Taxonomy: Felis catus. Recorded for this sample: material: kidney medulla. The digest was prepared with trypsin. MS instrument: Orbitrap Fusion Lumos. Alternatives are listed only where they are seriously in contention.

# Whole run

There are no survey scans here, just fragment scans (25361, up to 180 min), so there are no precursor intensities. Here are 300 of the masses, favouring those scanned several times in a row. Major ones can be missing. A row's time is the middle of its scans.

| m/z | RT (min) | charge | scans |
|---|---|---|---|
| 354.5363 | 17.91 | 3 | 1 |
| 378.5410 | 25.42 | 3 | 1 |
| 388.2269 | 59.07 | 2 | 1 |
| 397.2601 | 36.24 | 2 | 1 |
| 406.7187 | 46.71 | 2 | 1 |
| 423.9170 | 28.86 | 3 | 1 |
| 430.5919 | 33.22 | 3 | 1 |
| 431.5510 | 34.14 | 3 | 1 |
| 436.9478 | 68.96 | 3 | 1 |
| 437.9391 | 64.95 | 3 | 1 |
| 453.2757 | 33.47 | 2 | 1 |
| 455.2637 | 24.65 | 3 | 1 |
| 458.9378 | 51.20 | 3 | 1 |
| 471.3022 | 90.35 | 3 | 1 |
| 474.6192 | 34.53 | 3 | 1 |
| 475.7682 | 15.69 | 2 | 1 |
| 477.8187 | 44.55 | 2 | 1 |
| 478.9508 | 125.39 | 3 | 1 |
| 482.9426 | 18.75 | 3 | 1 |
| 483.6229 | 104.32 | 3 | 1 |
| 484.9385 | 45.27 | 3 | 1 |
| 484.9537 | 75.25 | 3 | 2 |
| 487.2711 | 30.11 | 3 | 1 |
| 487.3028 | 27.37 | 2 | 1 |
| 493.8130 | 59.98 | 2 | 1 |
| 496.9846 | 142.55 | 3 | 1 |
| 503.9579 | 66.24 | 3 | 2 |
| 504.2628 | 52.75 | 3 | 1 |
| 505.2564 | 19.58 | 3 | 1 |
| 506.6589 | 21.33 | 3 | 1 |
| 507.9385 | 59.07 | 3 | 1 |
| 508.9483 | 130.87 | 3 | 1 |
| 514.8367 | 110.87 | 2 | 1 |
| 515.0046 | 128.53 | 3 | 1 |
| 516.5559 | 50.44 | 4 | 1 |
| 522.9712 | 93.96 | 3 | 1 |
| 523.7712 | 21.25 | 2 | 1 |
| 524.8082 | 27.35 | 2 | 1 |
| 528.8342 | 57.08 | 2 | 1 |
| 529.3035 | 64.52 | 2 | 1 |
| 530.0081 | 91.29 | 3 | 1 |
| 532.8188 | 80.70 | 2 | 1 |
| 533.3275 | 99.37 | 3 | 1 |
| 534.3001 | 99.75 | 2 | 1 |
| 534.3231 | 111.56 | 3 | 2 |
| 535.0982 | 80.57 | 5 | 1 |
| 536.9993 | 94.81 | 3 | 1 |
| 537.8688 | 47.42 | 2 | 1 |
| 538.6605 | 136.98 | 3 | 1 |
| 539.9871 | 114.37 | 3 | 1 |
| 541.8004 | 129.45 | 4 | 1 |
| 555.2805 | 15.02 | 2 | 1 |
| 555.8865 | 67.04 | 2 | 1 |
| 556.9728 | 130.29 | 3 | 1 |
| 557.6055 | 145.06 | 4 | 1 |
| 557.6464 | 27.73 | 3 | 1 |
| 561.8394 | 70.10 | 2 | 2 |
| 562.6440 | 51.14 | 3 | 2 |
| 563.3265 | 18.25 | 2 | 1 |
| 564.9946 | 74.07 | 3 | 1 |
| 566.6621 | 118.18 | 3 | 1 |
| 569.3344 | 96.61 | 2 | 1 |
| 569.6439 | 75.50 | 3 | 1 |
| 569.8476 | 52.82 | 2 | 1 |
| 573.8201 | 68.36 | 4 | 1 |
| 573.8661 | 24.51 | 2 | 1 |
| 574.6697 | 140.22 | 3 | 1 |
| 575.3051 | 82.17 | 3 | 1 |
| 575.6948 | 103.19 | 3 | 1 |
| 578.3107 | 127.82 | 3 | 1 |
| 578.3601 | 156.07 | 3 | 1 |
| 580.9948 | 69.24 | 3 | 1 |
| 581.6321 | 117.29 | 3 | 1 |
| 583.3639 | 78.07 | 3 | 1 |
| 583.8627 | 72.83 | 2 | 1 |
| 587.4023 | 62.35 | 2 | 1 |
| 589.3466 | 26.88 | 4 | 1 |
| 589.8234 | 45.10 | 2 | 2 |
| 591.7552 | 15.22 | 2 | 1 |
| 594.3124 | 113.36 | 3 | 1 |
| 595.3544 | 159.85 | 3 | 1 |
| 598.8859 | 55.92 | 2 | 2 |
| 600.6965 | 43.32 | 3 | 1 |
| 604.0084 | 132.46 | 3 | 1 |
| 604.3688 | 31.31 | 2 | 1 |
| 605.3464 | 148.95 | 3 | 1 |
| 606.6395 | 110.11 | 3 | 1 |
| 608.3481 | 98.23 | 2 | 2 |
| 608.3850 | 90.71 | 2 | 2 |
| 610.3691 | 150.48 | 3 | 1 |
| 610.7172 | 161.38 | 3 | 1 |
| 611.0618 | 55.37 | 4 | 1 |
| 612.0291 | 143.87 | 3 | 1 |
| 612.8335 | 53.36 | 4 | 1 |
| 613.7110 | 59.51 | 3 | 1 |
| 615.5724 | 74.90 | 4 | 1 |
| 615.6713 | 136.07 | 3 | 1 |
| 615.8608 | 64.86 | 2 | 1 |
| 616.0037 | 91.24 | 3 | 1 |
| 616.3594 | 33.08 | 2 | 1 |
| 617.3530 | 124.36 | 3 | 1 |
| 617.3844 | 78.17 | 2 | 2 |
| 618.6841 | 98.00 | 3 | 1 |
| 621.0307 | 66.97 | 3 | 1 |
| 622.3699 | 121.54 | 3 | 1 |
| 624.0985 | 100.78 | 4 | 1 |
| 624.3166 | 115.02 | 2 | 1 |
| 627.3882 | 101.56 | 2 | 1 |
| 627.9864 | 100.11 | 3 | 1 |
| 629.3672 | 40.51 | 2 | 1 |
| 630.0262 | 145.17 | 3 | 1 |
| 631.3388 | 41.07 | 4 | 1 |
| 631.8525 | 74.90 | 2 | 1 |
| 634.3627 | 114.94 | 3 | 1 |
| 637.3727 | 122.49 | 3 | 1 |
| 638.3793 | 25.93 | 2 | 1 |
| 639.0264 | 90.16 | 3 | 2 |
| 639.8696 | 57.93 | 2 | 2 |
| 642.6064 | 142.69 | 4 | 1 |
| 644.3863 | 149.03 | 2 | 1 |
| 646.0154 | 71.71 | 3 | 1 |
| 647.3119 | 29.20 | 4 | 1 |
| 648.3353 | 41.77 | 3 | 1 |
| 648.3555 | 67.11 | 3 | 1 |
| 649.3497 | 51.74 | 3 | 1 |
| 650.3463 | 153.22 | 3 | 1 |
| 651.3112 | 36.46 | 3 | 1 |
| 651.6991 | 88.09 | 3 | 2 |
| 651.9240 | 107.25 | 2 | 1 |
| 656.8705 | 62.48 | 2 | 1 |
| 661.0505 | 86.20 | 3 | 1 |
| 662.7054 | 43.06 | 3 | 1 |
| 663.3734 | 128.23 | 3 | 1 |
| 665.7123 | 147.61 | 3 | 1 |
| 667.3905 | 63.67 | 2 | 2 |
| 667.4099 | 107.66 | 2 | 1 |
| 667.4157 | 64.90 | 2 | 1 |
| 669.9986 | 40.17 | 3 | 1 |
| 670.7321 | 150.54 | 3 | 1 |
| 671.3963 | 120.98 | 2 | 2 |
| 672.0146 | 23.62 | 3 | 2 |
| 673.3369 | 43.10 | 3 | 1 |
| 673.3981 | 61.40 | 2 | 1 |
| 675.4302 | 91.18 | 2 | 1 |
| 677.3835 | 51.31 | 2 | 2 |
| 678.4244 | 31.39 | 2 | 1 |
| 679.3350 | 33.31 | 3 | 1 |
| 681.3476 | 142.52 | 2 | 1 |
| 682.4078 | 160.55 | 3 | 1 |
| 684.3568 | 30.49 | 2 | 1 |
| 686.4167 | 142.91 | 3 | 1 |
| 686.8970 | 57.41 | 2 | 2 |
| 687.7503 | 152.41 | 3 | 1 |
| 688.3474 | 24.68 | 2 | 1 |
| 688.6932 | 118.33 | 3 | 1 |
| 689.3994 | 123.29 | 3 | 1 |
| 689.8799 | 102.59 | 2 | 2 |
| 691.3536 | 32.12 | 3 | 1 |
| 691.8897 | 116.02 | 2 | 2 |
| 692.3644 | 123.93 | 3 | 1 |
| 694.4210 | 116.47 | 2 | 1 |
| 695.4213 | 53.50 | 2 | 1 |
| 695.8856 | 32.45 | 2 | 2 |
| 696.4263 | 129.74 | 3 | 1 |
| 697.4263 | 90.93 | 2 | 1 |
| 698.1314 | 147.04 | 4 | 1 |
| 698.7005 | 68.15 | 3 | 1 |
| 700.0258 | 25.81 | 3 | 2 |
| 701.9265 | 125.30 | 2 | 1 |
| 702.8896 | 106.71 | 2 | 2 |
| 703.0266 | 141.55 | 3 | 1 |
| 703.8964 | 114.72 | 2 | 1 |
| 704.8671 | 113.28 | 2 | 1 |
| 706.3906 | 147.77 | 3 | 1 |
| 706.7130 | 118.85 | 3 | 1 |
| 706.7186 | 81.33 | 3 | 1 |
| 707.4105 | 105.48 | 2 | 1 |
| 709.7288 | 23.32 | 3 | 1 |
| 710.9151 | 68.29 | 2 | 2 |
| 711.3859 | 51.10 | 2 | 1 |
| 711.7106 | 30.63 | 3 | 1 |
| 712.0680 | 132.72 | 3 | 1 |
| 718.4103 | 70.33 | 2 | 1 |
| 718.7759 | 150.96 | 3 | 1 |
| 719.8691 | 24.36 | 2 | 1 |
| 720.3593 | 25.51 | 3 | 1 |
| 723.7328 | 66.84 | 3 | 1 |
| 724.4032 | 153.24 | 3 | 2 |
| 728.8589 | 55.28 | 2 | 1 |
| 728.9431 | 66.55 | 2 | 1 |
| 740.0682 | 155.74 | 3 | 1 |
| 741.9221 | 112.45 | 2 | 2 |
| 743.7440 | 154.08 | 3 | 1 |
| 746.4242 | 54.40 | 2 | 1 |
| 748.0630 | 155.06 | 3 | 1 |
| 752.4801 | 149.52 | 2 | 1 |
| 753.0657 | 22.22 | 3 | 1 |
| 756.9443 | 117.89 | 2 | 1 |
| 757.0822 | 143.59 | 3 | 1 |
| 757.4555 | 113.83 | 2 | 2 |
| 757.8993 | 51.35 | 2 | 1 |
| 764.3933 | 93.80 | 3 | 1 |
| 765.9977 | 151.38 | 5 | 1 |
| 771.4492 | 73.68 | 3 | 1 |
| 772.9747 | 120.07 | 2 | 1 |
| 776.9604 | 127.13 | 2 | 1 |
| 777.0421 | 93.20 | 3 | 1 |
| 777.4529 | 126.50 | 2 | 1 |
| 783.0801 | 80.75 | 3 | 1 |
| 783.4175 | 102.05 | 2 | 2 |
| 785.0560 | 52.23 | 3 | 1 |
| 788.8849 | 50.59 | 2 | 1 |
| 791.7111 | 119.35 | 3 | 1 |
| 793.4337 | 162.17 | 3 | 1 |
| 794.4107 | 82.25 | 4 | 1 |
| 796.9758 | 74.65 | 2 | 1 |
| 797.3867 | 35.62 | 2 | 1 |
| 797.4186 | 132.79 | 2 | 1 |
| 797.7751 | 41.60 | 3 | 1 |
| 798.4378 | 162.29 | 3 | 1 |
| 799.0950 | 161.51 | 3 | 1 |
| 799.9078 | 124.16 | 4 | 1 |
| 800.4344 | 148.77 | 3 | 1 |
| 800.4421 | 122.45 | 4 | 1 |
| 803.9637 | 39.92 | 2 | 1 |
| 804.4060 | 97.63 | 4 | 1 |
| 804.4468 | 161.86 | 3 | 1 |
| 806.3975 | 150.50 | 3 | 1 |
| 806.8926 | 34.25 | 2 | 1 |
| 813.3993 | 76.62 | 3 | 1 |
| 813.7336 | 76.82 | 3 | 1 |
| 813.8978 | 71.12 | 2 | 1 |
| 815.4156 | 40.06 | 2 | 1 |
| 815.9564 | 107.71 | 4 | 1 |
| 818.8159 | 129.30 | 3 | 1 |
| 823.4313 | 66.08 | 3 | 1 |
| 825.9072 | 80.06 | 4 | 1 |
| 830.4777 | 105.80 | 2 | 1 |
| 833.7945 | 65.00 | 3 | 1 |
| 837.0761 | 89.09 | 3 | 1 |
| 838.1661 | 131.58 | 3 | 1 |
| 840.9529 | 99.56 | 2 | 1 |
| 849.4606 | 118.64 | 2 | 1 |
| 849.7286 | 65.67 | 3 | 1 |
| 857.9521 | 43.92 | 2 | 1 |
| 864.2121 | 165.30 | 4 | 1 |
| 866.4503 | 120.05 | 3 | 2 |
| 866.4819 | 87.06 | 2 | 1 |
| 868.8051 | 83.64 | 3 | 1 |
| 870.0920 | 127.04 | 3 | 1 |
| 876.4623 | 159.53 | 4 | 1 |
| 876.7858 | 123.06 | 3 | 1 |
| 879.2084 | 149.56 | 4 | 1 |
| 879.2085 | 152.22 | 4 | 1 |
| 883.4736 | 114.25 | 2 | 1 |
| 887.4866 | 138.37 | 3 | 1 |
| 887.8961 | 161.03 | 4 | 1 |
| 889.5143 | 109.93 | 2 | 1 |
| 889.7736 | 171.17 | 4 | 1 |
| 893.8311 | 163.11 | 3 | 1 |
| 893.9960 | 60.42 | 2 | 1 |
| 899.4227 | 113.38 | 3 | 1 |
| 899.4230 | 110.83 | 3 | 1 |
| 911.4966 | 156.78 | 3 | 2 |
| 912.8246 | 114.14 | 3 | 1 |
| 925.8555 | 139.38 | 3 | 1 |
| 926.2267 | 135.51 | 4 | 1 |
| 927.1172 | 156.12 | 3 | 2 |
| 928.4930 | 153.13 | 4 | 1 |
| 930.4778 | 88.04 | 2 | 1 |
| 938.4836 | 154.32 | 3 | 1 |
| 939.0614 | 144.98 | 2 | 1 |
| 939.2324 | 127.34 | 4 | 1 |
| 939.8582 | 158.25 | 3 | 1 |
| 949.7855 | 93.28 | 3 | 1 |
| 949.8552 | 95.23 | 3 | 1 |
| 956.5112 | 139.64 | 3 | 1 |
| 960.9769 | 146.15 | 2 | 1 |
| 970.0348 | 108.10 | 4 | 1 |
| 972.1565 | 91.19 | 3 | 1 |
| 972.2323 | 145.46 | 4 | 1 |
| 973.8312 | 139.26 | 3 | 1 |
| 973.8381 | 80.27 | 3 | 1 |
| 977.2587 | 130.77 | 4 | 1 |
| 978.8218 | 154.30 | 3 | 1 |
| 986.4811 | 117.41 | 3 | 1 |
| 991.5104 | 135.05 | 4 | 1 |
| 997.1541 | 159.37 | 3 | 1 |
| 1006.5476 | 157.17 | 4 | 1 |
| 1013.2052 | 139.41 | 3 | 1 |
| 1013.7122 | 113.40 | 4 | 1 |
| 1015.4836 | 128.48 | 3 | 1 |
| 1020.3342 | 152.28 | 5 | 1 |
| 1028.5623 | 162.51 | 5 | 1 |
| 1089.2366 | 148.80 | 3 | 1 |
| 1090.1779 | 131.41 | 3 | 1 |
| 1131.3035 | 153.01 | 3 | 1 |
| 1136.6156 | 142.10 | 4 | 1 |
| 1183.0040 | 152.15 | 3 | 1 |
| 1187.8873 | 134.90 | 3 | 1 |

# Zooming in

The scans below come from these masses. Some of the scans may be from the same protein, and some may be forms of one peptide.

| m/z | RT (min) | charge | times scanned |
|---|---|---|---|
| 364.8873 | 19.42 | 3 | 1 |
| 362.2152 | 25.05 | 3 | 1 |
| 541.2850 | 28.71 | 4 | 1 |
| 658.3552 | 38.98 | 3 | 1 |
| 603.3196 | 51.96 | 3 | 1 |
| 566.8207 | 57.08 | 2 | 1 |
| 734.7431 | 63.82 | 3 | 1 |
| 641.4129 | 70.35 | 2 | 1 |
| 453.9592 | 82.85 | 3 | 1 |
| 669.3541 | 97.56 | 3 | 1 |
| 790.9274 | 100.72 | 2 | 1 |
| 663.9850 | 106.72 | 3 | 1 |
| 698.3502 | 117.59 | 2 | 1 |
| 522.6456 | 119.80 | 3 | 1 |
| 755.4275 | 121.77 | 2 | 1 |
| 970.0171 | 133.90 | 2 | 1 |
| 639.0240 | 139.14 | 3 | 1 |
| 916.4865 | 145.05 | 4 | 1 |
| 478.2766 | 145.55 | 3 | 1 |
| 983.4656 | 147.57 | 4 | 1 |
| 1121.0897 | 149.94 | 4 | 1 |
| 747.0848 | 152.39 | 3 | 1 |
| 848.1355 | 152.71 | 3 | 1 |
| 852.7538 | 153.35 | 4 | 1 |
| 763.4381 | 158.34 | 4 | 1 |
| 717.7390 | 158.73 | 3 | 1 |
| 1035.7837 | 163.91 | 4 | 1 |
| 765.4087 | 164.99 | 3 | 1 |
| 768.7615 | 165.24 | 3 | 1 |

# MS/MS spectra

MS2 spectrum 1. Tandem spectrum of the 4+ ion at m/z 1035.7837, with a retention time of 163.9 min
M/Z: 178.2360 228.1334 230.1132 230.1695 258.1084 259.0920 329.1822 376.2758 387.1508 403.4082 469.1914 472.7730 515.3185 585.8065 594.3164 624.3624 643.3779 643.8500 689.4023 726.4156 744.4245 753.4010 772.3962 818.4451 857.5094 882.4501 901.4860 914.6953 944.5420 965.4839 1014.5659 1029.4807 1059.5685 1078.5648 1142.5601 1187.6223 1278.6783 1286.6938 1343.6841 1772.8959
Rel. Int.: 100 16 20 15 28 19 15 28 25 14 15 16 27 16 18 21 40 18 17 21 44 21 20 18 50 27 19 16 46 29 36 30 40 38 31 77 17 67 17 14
Top candidate: (tmt)-WVQTLSDQVQEEVLNTQVTQELTVLM(ox)EETM(ox)K(tmt)
Certainty: 0.90
Peak identities:
228.13 internal VQ
230.11 internal QT
230.17 tag ion
258.11 internal QE
259.09 internal EE
329.18 internal VQT
376.28 y1
387.15 internal QEE
515.32 b2
624.36 y3
643.38 b3
689.40 y4-CH4SO
726.42 b4-H2O
744.42 b4
753.40 y4
818.45 y5-CH4SO
857.51 b5
882.45 y5
944.54 b6
965.48 y6-CH4SO
1029.48 y6
1059.57 b7
1078.56 y7-CH4SO
1142.56 y7
1187.62 b8
1278.68 y9-CH4SO
1286.69 b9

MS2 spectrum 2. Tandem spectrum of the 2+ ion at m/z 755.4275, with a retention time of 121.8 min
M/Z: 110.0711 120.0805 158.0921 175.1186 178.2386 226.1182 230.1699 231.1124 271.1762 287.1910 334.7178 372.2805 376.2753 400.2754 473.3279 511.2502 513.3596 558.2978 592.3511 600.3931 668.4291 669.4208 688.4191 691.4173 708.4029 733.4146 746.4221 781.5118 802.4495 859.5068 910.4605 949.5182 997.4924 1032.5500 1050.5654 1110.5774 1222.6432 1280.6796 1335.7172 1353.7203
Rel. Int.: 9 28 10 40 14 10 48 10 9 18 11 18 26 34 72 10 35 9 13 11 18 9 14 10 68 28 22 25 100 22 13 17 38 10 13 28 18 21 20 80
Top candidate: (tmt)-GLISSDFTTALR
Certainty: 0.99
Peak identities:
120.08 imm(F)
158.09 y1-NH3
175.12 y1
230.17 tag ion
271.18 y2-NH3
287.19 b1
372.28 a2
400.28 b2
513.36 b3
600.39 b4
708.40 y6
746.42 parent-H2O++
802.45 b6
910.46 y8
949.52 b7
997.49 y9
1032.55 b8-H2O
1050.57 b8
1110.58 y10
1222.64 b10

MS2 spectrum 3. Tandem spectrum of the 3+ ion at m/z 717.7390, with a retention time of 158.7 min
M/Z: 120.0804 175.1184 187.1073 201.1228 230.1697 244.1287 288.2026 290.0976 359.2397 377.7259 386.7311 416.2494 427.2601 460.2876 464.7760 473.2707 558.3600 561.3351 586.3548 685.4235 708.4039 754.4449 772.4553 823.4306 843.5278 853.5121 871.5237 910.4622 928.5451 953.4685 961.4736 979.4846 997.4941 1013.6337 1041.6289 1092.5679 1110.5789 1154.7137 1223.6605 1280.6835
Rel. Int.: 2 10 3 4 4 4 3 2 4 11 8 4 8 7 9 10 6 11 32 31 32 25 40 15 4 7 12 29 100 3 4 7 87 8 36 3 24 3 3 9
Relative to scan 2, the neutral mass is about 641.35 Da heavier. Shared peaks include that scan's y1, y6, y8, y9 and y10. Shifted by that mass: scan 2's b1 to 928.55 (b7 here), b2 to 1041.63 (b8 here), b3 to 1154.71 (b9 here).
Top candidate: (tmt)-WGIVSVGLISSDFTTALR
Certainty: 0.99
Peak identities:
120.08 imm(F)
175.12 y1
187.11 internal VS
201.12 internal IS
230.17 tag ion
244.13 internal SVG
288.20 y2
290.10 internal SSD
359.24 y3
416.25 b1
460.29 y4
473.27 b2
558.36 a3
561.34 y5
586.35 b3
685.42 b4
708.40 y6
754.44 b5-H2O
772.46 b5
823.43 y7
843.53 a6
853.51 b6-H2O
871.52 b6
910.46 y8
928.55 b7
979.48 y9-H2O
997.49 y9
1013.63 a8
1041.63 b8
1092.57 y10-H2O
1110.58 y10
1154.71 b9
1223.66 y11
1280.68 y12

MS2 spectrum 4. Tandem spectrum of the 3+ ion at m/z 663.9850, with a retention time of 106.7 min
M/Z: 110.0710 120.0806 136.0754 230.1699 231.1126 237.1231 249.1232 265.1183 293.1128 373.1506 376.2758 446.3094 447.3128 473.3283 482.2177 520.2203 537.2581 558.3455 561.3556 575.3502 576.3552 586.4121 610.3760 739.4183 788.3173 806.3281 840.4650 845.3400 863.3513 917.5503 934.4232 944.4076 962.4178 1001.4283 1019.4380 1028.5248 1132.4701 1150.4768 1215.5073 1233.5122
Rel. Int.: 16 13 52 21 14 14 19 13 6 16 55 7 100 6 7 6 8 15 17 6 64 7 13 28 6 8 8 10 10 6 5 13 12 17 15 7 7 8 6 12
Top candidate: EFNFMHGVGMTYEAK(tmt)
Certainty: 0.99
Peak identities:
110.07 imm(H)
120.08 imm(F)
136.08 imm(Y)
230.17 tag ion
237.12 internal TY-CO
249.12 a2
265.12 internal TY
293.11 internal YE
373.15 b3-H2O
376.28 y1
447.31 y2
520.22 b4-H2O
558.35 y3-H2O
576.36 y3
739.42 y4
788.32 b6-H2O
806.33 b6
840.47 y5
845.34 b7-H2O
863.35 b7
934.42 a8
944.41 b8-H2O
962.42 b8
1001.43 b9-H2O
1019.44 b9
1028.52 y7
1132.47 b10-H2O
1150.48 b10
1233.51 b11-H2O

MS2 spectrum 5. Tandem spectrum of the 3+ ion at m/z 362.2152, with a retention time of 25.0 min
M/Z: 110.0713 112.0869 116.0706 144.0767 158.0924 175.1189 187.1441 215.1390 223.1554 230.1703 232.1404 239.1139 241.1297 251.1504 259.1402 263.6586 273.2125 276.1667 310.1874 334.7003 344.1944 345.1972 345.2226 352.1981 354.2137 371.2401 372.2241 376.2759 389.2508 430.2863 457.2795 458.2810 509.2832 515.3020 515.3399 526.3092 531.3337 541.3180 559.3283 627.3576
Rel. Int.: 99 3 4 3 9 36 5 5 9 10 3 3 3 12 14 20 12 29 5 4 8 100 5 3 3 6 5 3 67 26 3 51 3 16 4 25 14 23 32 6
Top candidate: (tmt)-DLTHLTR
Certainty: 0.99
Peak identities:
110.07 imm(H)
112.09 imm(R-NH3)
158.09 y1-NH3
175.12 y1
187.14 internal LT-CO
215.14 internal LT
223.16 internal HL-CO
230.17 tag ion
239.11 internal TH
251.15 internal HL
259.14 y2-NH3
263.66 y4++
276.17 y2
345.20 b1
352.20 internal LTH
371.24 y3-H2O
372.22 y3-NH3
389.25 y3
430.29 a2
458.28 b2
509.28 y4-NH3
526.31 y4
531.33 a3
541.32 b3-H2O
559.33 b3
627.36 y5

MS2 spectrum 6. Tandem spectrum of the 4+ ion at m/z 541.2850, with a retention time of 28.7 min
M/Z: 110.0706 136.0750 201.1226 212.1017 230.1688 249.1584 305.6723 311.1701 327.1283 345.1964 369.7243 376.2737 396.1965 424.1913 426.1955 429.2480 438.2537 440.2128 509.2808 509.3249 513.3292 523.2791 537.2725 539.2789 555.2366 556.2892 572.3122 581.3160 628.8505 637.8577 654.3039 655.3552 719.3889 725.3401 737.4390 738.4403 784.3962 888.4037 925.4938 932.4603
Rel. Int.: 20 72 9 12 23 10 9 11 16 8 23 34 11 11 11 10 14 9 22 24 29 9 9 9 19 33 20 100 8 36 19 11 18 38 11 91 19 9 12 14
Top candidate: DPNVEVAYIGTQHPQHK(tmt)
Certainty: 0.98
Peak identities:
110.07 imm(H)
136.08 imm(Y)
212.10 internal PN
230.17 tag ion
311.17 internal PNV
327.13 b3
369.72 y4++
376.27 y1
424.19 internal GTQH
426.20 b4
438.25 y5++
440.21 internal PNVE
513.33 y2
539.28 internal PNVEV
555.24 b5
572.31 y8-H2O++
581.32 y8++
628.85 y9-H2O++
637.86 y9++
654.30 b6
719.39 y10++
725.34 b7
738.44 y4
888.40 b8

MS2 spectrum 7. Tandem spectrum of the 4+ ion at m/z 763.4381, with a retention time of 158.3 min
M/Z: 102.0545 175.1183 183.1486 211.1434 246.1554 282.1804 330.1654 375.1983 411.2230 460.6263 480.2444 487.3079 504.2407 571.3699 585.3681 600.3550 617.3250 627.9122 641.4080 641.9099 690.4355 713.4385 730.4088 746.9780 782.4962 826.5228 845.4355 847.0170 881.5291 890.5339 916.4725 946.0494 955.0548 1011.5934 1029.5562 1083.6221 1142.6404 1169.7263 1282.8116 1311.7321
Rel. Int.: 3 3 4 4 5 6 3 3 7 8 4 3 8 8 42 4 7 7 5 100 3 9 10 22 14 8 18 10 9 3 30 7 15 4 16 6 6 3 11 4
Top candidate: (tmt)-GLK(tmt)ESPVIPLAESELLADILEEAR
Certainty: 0.99
Peak identities:
102.05 imm(E)
175.12 y1
183.15 internal IP-CO
211.14 internal IP
246.16 y2
282.18 internal PLA
330.17 internal SEL
375.20 y3
411.22 internal PLAE
487.31 b5++
504.24 y4
585.37 b7++
617.33 y5
641.91 b8++
690.44 b9++
730.41 y6
746.98 b10++
782.50 b11++
845.44 y7
847.02 b12++
881.53 b13-H2O++
890.53 b13++
916.47 y8
946.05 b14-H2O++
955.05 b14++
1011.59 b15++
1029.56 y9
1142.64 y10
1169.73 b7
1282.81 b8

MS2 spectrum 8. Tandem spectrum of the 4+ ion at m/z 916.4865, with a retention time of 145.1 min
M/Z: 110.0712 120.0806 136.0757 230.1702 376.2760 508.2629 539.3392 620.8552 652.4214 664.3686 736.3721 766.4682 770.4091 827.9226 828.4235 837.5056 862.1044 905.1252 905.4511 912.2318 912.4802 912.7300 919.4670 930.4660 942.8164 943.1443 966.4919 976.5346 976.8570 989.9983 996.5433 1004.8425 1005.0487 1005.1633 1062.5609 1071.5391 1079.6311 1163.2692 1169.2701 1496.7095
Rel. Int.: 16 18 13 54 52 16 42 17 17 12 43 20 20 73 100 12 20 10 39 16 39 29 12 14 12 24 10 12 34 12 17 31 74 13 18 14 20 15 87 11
Top candidate: (tmt)-YDLDFK(tmt)SPDDPSRYITPDELANLYK(tmt)
Certainty: 0.99
Peak identities:
120.08 imm(F)
136.08 imm(Y)
230.17 tag ion
376.28 y1
508.26 b2
539.34 y2
620.86 b6++
652.42 y3
664.37 b7++
736.37 b4
766.47 y4
770.41 b9++
827.92 b10++
828.42 b10++ 13C
837.51 y5
862.10 b18+++
905.13 b19+++
912.23 parent-NH3++++
912.48 parent-NH3++++ 13C
912.73 parent-NH3++++ 13C2
942.82 b20+++
943.14 b20+++ 13C
966.49 b21+++
996.54 y15-NH3++
1005.05 y15++
1062.56 y16++
1079.63 y7

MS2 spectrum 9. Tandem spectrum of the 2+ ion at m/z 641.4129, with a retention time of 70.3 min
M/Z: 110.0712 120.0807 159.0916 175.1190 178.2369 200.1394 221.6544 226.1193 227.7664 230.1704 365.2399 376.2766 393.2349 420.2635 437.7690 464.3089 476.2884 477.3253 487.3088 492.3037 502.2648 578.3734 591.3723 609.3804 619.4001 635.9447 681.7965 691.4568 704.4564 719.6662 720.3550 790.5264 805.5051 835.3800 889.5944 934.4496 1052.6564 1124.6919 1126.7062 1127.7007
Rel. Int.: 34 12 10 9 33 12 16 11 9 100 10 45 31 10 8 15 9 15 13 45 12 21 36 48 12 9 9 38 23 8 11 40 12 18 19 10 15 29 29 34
Top candidate: (tmt)-YVVLTTK(tmt)
Certainty: 0.99
Peak identities:
230.17 tag ion
365.24 a1
376.28 y1
393.23 b1
464.31 a2
477.33 y2
492.30 b2
578.37 y3
591.37 b3
691.46 y4
704.46 b4
790.53 y5
805.51 b5
889.59 y6

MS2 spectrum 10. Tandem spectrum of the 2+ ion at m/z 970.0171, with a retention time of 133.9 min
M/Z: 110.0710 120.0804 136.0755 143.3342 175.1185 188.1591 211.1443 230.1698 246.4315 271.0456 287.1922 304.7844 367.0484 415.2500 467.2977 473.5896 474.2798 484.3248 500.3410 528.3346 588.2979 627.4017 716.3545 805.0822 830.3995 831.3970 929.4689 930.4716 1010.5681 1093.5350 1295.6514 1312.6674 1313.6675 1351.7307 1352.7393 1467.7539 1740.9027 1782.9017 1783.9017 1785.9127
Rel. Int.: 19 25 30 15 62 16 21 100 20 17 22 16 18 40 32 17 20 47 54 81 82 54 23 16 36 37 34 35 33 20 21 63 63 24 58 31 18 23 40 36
Top candidate: (tmt)-GWDQNVYYTVPLVR
Certainty: 0.99
Peak identities:
136.08 imm(Y)
175.12 y1
230.17 tag ion
287.19 b1
415.25 y7-H2O++
467.30 y4-NH3
484.32 y4
588.30 b3
716.35 b4
830.40 b5
831.40 b5 13C
929.47 b6
930.47 b6 13C
1010.57 y8
1351.73 y11

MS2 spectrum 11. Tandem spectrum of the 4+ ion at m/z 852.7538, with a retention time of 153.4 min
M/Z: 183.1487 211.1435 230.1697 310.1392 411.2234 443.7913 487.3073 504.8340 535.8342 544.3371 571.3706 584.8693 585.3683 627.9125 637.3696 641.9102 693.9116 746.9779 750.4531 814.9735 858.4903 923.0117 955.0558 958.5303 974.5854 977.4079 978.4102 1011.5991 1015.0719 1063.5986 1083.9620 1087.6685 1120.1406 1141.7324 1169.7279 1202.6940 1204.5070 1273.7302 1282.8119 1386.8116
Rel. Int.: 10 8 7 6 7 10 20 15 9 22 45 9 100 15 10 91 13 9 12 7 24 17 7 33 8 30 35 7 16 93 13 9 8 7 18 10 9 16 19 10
Against scan 7, the neutral mass is about 357.26 Da heavier. Recurring here: that scan's b5++, b7, b7++, b8, b8++, b10++, b14++ and b15++. Moved by the same mass: that scan's y5 to 974.59 (y6 here), y6 to 1087.67 (y7 here), y7 to 1202.69 (y8 here), y8 to 1273.73 (y9 here), y9 to 1386.81 (y10 here).
Top candidate: (tmt)-GLK(tmt)ESPVIPLAESELLADILEEARK(tmt)
Certainty: 0.99
Peak identities:
183.15 internal IP-CO
211.14 internal IP
230.17 tag ion
411.22 internal PLAE
443.79 b4++
487.31 b5++
535.83 b6++
544.34 y7++
585.37 b7++
637.37 y9++
641.91 b8++
693.91 y10++
746.98 b10++
750.45 y11++
814.97 y12++
858.49 y13++
923.01 y14++
955.06 b14++
958.53 y15++
974.59 y6
1011.60 b15++
1015.07 y16++
1063.60 y17++
1087.67 y7
1120.14 y18++
1141.73 a7
1169.73 b7
1202.69 y8
1273.73 y9
1282.81 b8
1386.81 y10

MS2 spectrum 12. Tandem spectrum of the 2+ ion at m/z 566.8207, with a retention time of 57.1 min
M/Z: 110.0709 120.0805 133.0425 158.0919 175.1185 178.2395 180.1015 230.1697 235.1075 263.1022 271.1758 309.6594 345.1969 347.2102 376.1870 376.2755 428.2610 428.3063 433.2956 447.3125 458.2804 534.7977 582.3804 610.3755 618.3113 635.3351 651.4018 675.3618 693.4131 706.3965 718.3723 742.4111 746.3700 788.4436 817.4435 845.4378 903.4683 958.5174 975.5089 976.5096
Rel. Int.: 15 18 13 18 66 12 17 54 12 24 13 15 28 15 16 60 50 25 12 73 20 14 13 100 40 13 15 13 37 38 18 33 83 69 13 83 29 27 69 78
Top candidate: (tmt)-DLC(cam)QVLR
Certainty: 0.99
Peak identities:
133.04 imm(C(cam))
158.09 y1-NH3
175.12 y1
230.17 tag ion
271.18 y2-NH3
345.20 b1
458.28 b2
618.31 b3
675.36 y5
718.37 a4
746.37 b4
788.44 y6
817.44 a5
845.44 b5
958.52 b6

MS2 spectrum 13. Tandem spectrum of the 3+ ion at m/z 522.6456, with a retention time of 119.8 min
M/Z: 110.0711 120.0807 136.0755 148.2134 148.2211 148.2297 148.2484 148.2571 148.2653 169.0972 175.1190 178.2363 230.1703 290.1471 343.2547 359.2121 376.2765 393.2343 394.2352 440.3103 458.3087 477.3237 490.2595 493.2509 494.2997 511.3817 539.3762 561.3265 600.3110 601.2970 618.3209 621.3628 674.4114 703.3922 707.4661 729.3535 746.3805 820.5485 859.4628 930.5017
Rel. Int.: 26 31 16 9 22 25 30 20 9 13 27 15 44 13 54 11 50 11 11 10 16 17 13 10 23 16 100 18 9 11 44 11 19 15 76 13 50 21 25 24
Top candidate: (tmt)-LPVPALQQSLDR
Certainty: 0.99
Peak identities:
169.10 internal PA
175.12 y1
230.17 tag ion
290.15 y2
343.25 b1
440.31 b2
490.26 y4
511.38 a3
539.38 b3
600.31 y5-H2O
601.30 y5-NH3
618.32 y5
707.47 b5
729.35 y6-NH3
746.38 y6
820.55 b6
859.46 y7
930.50 y8

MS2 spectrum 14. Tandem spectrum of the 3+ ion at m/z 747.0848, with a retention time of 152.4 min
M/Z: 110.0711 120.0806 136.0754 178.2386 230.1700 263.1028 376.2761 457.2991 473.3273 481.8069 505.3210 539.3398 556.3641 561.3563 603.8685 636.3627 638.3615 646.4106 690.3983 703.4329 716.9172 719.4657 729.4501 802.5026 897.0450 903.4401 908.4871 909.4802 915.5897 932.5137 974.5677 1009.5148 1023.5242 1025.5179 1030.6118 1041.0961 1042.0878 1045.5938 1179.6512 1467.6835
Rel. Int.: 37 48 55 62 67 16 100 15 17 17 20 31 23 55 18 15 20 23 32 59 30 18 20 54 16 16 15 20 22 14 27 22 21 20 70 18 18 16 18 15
Top candidate: (tmt)-NLVFVIDISTSMEGQK(tmt)
Certainty: 0.99
Peak identities:
120.08 imm(F)
230.17 tag ion
376.28 y1
457.30 b2
539.34 b3-NH3
556.36 b3
561.36 y3
690.40 y4
703.43 b4
802.50 b5
915.59 b6
1009.51 y7
1030.61 b7

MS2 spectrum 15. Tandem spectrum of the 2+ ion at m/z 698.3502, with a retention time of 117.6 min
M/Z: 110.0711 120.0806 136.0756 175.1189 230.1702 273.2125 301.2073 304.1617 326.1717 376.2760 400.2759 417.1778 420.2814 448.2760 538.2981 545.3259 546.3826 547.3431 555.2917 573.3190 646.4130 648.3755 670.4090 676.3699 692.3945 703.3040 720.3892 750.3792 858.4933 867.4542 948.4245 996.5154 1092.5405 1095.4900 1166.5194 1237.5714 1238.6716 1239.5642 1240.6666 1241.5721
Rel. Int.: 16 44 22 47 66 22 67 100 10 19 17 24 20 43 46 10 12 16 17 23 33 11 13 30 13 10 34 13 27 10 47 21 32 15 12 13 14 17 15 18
Top candidate: (tmt)-AFPMPGFDER
Certainty: 0.99
Peak identities:
120.08 imm(F)
175.12 y1
230.17 tag ion
273.21 a1
301.21 b1
304.16 y2
417.18 internal PGFD
420.28 a2
448.28 b2
545.33 b3
648.38 a4
676.37 b4
703.30 y6-NH3
948.42 y8
1092.54 b8
1095.49 y9

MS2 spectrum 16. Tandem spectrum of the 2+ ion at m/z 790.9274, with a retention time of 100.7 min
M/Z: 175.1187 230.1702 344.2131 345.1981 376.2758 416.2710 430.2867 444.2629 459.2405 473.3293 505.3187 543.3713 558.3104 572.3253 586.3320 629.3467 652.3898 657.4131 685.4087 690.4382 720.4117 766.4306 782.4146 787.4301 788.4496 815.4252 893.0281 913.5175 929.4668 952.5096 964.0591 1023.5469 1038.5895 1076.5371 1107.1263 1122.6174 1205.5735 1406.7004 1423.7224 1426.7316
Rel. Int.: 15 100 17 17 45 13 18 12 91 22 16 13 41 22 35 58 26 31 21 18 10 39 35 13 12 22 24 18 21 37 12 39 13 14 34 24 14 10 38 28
Top candidate: (tmt)-NDVAWNFEK(tmt)
Certainty: 0.99
Peak identities:
230.17 tag ion
344.21 b1
376.28 y1
459.24 b2
505.32 y2
558.31 b3
629.35 b4
652.39 y3
766.43 y4
782.41 parent-NH3++
787.43 a5
815.43 b5
929.47 b6
952.51 y5
1023.55 y6
1076.54 b7
1122.62 y7
1205.57 b8

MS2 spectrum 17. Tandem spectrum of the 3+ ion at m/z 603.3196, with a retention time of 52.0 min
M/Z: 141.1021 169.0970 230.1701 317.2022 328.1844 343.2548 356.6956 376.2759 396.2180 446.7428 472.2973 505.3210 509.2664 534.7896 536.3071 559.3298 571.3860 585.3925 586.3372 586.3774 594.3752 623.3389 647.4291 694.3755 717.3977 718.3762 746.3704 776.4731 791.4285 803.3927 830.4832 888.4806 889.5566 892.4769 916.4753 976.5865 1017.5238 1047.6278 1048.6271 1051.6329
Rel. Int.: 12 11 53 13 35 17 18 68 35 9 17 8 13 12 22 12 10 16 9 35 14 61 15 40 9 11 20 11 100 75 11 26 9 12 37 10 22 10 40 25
Top candidate: (tmt)-LENC(cam)GLTPASC(cam)K(tmt)
Certainty: 0.99
Peak identities:
141.10 internal PA-CO
169.10 internal PA
230.17 tag ion
343.25 b1
376.28 y1
396.22 y5++
446.74 y6++
472.30 b2
536.31 y2
586.34 b3
623.34 y3
694.38 y4
718.38 a4
746.37 b4
791.43 y5
803.39 b5
888.48 a6
892.48 y6
916.48 b6
1017.52 b7

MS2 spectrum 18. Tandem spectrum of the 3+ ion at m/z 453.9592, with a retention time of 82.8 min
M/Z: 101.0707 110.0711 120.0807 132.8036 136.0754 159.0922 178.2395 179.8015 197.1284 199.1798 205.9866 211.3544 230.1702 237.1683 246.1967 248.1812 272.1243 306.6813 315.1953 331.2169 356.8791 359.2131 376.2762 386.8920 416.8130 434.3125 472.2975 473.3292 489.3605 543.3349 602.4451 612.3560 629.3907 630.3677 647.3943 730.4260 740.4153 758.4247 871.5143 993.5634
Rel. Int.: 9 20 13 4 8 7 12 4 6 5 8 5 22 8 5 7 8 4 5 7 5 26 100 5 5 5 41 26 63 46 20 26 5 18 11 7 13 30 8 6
Top candidate: (tmt)-ELASQLIK(tmt)
Certainty: 0.99
Peak identities:
101.07 imm(Q)
230.17 tag ion
331.22 a1
359.21 b1
376.28 y1
472.30 b2
489.36 y2
543.33 b3
602.45 y3
612.36 b4-H2O
630.37 b4
730.43 a5
740.42 b5-H2O
758.42 b5
871.51 b6

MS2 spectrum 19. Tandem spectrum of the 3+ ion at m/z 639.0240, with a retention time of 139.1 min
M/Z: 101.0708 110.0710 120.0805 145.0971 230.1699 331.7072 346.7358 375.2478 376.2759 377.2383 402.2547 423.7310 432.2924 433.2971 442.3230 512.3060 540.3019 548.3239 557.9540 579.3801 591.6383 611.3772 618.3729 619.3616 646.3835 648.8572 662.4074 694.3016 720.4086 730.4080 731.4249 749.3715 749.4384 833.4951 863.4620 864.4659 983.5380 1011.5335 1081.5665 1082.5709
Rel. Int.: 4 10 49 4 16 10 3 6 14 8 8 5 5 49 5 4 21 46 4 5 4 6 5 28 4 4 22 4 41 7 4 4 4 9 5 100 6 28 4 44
Top candidate: (tmt)-TAFISDFAITADGK(tmt)
Certainty: 0.99
Peak identities:
120.08 imm(F)
230.17 tag ion
376.28 y1
402.25 b2
433.30 y2
548.32 y3
619.36 y4
662.41 b4
720.41 y5
731.42 b5-H2O
749.44 b5
833.50 y6
864.47 b6
983.54 a7
1011.53 b7
1082.57 b8

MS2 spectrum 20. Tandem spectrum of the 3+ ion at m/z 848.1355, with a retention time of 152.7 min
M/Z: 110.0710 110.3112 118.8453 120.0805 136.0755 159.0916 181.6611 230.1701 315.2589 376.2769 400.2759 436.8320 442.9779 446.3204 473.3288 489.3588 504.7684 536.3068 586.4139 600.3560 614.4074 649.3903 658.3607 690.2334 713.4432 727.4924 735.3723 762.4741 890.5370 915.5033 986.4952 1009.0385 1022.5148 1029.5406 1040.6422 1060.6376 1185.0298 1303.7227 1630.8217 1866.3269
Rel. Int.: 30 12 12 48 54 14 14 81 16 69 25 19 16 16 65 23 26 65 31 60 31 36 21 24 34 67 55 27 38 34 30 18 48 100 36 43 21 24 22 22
Top candidate: (tmt)-ELQLSDNPLGDAGLQLLC(cam)K(tmt)
Certainty: 0.99
Peak identities:
230.17 tag ion
376.28 y1
536.31 y2
600.36 b3
649.39 y3
713.44 b4
762.47 y4
890.54 y5
915.50 b6
1029.54 b7
1060.64 y7
1303.72 y10

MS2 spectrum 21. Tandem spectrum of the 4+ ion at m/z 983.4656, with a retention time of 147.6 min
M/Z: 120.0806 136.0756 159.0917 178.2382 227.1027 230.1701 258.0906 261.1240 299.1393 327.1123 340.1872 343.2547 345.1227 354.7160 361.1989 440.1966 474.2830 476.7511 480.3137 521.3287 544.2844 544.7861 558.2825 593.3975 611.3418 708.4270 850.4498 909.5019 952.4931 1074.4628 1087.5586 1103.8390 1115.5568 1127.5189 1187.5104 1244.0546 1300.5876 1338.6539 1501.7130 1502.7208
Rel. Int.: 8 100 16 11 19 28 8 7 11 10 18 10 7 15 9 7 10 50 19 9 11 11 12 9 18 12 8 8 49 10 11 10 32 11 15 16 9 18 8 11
Top candidate: (tmt)-LHLDEDYPC(cam)SLVGNWNTWYGEQDQAVHLWR
Certainty: 0.90
Peak identities:
136.08 imm(Y)
159.09 imm(W)
230.17 tag ion
258.09 internal PC(cam)
261.12 internal YP
327.11 internal PC(cam)S-H2O
343.25 b1
345.12 internal PC(cam)S
354.72 b4++
361.20 y2
474.28 y3
476.75 b6++
480.31 b2
558.28 b7++
593.40 b3
611.34 y4
708.43 b4
909.50 y7
952.49 b6
1087.56 a7
1115.56 b7
1338.65 y11
1501.71 y12
1502.72 y12 13C

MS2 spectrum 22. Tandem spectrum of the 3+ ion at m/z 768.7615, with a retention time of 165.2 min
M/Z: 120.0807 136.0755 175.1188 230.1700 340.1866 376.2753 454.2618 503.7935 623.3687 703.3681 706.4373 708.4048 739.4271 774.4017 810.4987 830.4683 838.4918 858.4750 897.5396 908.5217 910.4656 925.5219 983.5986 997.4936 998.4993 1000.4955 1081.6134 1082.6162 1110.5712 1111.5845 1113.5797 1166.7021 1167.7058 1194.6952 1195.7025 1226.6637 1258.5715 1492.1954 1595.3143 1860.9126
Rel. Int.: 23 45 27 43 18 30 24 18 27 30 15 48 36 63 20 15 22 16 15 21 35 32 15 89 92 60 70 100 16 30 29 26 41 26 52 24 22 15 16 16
Relative to scan 3, the neutral mass is about 153.07 Da heavier. Shared peaks include scan 3's y1, y6, y8, y9 and y10. Shifted by that mass: scan 3's b3 to 739.43 (b6 here), b4 to 838.49 (b7 here), b5 to 925.52 (b8 here), b7 to 1081.61 (b10 here), b8 to 1194.70 (b11 here).
Top candidate: (ac)-ALRWGIVSVGLISSDFTTALR
Certainty: 0.90
Peak identities:
120.08 imm(F)
175.12 y1
454.26 b8-H2O++
503.79 b9-H2O++
708.40 y6
739.43 b6
810.50 a7
838.49 b7
910.47 y8
925.52 b8
997.49 y9
998.50 y9 13C
1081.61 b10
1110.57 y10
1166.70 a11
1194.70 b11

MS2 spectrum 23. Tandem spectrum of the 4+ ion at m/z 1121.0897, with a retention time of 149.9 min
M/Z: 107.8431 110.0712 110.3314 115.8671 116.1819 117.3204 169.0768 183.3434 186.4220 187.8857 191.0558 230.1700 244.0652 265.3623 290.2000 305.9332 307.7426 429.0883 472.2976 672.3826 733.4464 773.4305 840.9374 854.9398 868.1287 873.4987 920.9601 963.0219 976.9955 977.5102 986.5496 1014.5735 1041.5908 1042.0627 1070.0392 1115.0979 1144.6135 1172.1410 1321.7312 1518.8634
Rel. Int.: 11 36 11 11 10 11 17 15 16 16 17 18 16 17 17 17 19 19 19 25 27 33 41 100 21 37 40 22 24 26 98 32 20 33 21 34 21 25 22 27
Top candidate: (tmt)-ELAETLQQSNIDHMLWLEQPENIATC(cam)IALRPYPK(tmt) as its M+1 isotope
Certainty: 0.85
Peak identities:
110.07 imm(H)
230.17 tag ion
472.30 b2
672.38 b4
733.45 y4
773.43 b5
854.94 b13++
873.50 y13++
977.00 b15++
986.55 y15++
1014.57 b7
1041.59 y16-H2O++
1042.06 y16-NH3++
1070.04 b16++
1115.10 y17++
1518.86 y11

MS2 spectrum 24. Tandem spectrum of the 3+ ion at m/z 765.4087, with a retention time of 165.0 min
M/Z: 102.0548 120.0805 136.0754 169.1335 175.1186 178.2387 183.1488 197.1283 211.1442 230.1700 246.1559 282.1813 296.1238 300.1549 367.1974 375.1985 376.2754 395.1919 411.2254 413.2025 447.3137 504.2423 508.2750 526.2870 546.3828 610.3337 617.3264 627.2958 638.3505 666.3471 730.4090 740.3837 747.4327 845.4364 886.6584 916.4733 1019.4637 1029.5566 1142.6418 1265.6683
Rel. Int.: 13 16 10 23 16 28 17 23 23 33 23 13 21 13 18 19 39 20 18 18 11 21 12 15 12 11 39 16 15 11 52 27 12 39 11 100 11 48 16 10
Relative to scan 7, the neutral mass is about 756.52 Da lighter. Recurring here: that scan's y3, y4, y5, y6, y7, y8, y9 and y10. Moved by the same mass: scan 7's b7 to 413.20 (b4 here), b8 to 526.29 (b5 here).
Top candidate: ESPVIPLAESELLADILEEAR
Certainty: 0.99
Peak identities:
102.05 a1
169.13 internal PV-CO
175.12 y1
183.15 internal IP-CO
197.13 internal PV
211.14 internal IP
246.16 y2
282.18 internal PLA
296.12 b3-H2O
300.15 internal LAD
375.20 y3
395.19 b4-H2O
411.23 internal PLAE
413.20 b4
504.24 y4
508.28 b5-H2O
526.29 b5
617.33 y5
627.30 internal PLAESE
730.41 y6
845.44 y7
916.47 y8
1029.56 y9
1142.64 y10
1265.67 b12

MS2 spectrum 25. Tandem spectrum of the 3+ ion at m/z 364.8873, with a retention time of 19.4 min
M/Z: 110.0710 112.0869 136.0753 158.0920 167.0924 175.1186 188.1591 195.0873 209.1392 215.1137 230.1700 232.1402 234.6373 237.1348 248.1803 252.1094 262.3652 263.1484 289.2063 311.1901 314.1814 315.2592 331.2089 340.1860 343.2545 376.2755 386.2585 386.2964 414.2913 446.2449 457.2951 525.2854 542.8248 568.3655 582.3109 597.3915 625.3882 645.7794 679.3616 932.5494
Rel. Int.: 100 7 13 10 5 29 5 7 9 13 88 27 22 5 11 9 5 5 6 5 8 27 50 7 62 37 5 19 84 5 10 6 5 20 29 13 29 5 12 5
Top candidate: (tmt)-LAPGGHVGR
Certainty: 0.99
Peak identities:
110.07 imm(H)
112.09 imm(R-NH3)
158.09 y1-NH3
167.09 internal GH-CO
175.12 y1
195.09 internal GH
209.14 internal HV-CO
215.11 y2-NH3
230.17 tag ion
232.14 y2
234.64 y4++
237.13 internal HV
252.11 internal GGH
263.15 y5++
314.18 y3-NH3
315.26 a1
331.21 y3
340.19 y7++
343.25 b1
386.30 a2
414.29 b2
525.29 y5
568.37 b4
582.31 y6
597.39 a5
625.39 b5
679.36 y7

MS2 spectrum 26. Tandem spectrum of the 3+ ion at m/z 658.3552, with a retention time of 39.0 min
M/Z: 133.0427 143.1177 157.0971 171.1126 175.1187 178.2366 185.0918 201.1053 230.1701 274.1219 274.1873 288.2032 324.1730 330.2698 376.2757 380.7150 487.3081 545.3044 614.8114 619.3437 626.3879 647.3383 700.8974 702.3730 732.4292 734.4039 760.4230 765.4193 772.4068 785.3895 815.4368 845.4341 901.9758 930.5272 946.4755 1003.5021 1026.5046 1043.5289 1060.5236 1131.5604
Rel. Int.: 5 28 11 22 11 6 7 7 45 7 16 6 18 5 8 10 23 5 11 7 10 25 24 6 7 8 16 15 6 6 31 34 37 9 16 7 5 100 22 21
Top candidate: AVLC(cam)EK(tmt)PMGVNAAEVR
Certainty: 0.99
Peak identities:
133.04 imm(C(cam))
143.12 a2
157.10 internal GV
171.11 b2
175.12 y1
230.17 tag ion
274.12 internal LC(cam)
274.19 y2
487.31 internal EK(tmt)
545.30 y5
647.34 internal C(cam)EK(tmt)
700.90 y11++
760.42 internal LC(cam)EK(tmt)
765.42 y12++
815.44 y8
845.43 y13++
901.98 y14++
930.53 b6
946.48 y9
1026.50 y10-NH3
1043.53 y10

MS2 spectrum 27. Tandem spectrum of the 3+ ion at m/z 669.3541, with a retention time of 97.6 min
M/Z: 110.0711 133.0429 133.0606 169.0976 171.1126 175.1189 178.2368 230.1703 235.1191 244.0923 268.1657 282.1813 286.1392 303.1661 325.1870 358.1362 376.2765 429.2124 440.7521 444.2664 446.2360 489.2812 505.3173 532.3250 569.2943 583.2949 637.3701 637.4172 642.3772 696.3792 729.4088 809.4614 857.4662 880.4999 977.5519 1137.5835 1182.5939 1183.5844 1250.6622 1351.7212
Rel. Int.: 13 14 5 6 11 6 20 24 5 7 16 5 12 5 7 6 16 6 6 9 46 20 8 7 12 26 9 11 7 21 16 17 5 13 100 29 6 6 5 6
Top candidate: LGDQGIATLC(cam)PALLHPSSR
Certainty: 0.99
Peak identities:
110.07 imm(H)
133.04 imm(C(cam))
169.10 internal PA
171.11 b2
175.12 y1
235.12 internal HP
244.09 internal DQ
282.18 internal PAL
286.14 b3
358.14 internal GDQG
429.21 y4-NH3
440.75 y8++
446.24 y4
489.28 y9++
532.33 internal PALLH
569.29 y10++
583.29 y5
696.38 y6
809.46 y7
880.50 y8
977.55 y9
1137.58 y10
1250.66 y11
1351.72 y12

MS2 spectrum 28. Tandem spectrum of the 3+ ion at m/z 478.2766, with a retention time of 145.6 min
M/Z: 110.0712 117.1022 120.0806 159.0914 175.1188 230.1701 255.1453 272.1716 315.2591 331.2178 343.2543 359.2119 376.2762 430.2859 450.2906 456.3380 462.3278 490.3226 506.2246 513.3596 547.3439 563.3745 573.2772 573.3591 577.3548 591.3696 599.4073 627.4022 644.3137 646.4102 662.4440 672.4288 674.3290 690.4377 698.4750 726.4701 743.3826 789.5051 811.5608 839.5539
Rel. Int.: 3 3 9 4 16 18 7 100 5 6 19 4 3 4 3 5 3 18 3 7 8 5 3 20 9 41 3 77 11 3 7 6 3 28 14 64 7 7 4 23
Top candidate: (tmt)-LFTVVAWDPR
Certainty: 0.99
Peak identities:
120.08 imm(F)
159.09 imm(W)
175.12 y1
230.17 tag ion
255.15 y2-NH3
272.17 y2
315.26 a1
343.25 b1
462.33 a2
490.32 b2
563.37 a3
573.28 y4
573.36 b3-H2O
591.37 b3
644.31 y5
662.44 a4
672.43 b4-H2O
690.44 b4
743.38 y6
789.51 b5

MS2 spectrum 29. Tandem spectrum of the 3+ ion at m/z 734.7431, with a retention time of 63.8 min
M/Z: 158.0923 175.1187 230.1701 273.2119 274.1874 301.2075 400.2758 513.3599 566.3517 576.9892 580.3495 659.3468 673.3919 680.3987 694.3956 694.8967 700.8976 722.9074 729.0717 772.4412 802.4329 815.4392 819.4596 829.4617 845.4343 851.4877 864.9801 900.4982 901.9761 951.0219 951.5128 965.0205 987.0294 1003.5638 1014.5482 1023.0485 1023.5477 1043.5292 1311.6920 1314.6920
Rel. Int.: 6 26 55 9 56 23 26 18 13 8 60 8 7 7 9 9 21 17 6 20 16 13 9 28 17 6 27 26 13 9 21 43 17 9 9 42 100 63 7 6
Against scan 26, the neutral mass is about 229.16 Da heavier. The peaks in common include scan 26's y1, y2, y8, y10, y11++, y13++ and y14++. Shifted by that mass: that scan's b2 to 400.28.
Top candidate: (tmt)-AVLC(cam)EK(tmt)PMGVNAAEVR
Certainty: 0.99
Peak identities:
158.09 y1-NH3
175.12 y1
230.17 tag ion
273.21 a1
274.19 y2
301.21 b1
400.28 b2
513.36 b3
580.35 b6++
659.35 y6
673.39 b4
694.40 b8++
694.90 b8++ 13C
700.90 y11++
722.91 b9++
729.07 parent-NH3+++
772.44 b10++
802.43 b5
815.44 y8
829.46 b11++
845.43 y13++
864.98 b12++
900.50 b13++
901.98 y14++
951.51 y15++
965.02 b14++
1014.55 b15++
1043.53 y10

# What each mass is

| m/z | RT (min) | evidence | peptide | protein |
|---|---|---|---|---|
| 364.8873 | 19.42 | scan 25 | (tmt)-LAPGGHVGR | RPL4 |
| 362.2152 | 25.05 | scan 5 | (tmt)-DLTHLTR | BAX |
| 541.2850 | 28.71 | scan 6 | DPNVEVAYIGTQHPQHK(tmt) | BAX |
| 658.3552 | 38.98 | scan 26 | AVLC(cam)EK(tmt)PMGVNAAEVR | BAX |
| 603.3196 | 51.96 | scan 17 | (tmt)-LENC(cam)GLTPASC(cam)K(tmt) | RNH1 |
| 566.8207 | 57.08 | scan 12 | (tmt)-DLC(cam)QVLR | RNH1 |
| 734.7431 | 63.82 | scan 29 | (tmt)-AVLC(cam)EK(tmt)PMGVNAAEVR | BAX |
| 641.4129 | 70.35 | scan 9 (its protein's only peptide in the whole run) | (tmt)-YVVLTTK(tmt) | FUCA1 (rests on one peptide) |
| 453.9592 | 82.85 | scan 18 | (tmt)-ELASQLIK(tmt) | ITIH1 |
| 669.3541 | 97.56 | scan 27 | LGDQGIATLC(cam)PALLHPSSR | RNH1 |
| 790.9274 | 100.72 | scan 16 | (tmt)-NDVAWNFEK(tmt) | GPX1 |
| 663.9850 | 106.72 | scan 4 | EFNFMHGVGMTYEAK(tmt) | BAX |
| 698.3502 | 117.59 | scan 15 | (tmt)-AFPMPGFDER | SHMT2 |
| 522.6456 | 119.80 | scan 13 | (tmt)-LPVPALQQSLDR | CRAT |
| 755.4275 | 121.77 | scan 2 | (tmt)-GLISSDFTTALR | BAX |
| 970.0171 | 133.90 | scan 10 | (tmt)-GWDQNVYYTVPLVR | NIPSNAP1 |
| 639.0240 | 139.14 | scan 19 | (tmt)-TAFISDFAITADGK(tmt) | ITIH1 |
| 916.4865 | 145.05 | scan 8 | (tmt)-YDLDFK(tmt)SPDDPSRYITPDELANLYK(tmt) | ENO1 |
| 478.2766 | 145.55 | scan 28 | (tmt)-LFTVVAWDPR | BPHL |
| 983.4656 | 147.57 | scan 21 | (tmt)-LHLDEDYPC(cam)SLVGNWNTWYGEQDQAVHLWR | NIPSNAP1 |
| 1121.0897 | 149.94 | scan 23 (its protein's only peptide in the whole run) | (tmt)-ELAETLQQSNIDHMLWLEQPENIATC(cam)IALRPYPK(tmt) as its M+1 isotope | PTRHD1 (rests on one peptide) |
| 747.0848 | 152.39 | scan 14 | (tmt)-NLVFVIDISTSMEGQK(tmt) | ITIH1 |
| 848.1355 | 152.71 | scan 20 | (tmt)-ELQLSDNPLGDAGLQLLC(cam)K(tmt) | RNH1 |
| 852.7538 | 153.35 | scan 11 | (tmt)-GLK(tmt)ESPVIPLAESELLADILEEARK(tmt) | BAX |
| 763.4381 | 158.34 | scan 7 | (tmt)-GLK(tmt)ESPVIPLAESELLADILEEAR | BAX |
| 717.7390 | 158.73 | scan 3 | (tmt)-WGIVSVGLISSDFTTALR | BAX |
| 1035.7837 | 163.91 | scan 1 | (tmt)-WVQTLSDQVQEEVLNTQVTQELTVLM(ox)EETM(ox)K(tmt) | a variant or close relative of NOP53 |
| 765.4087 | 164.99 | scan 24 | ESPVIPLAESELLADILEEAR | BAX |
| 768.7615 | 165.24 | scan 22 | (ac)-ALRWGIVSVGLISSDFTTALR | BAX |

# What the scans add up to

- Scans 2, 3, 4, 5, 6, 7, 11, 22, 24, 26 and 29: 10 peptides of Trans-1,2-dihydrobenzene-1,2-diol dehydrogenase (BAX, A0ABI7Y8B6). These scans cover residues 2-22, 64-80, 92-107, 157-163, 277-291 and 300-324 of its 335 residues.
- Scans 10 and 21: 2 peptides of NIPSNAP domain-containing protein (NIPSNAP1, A0ABI7ZCK1). These scans cover residues 144-173 and 301-314 of its 330 residues.
- Scans 12, 17, 20 and 27: 4 peptides of Ribonuclease inhibitor (RNH1, A0ABI7W5Q9). These scans cover residues 155-173, 244-255, 277-295 and 313-319 of its 499 residues.
- Scans 14, 18 and 19: 3 peptides of Inter-alpha-trypsin inhibitor heavy chain H1 (ITIH1, A0ABI8AD18). These scans cover residues 93-106, 214-221 and 291-306 of its 910 residues.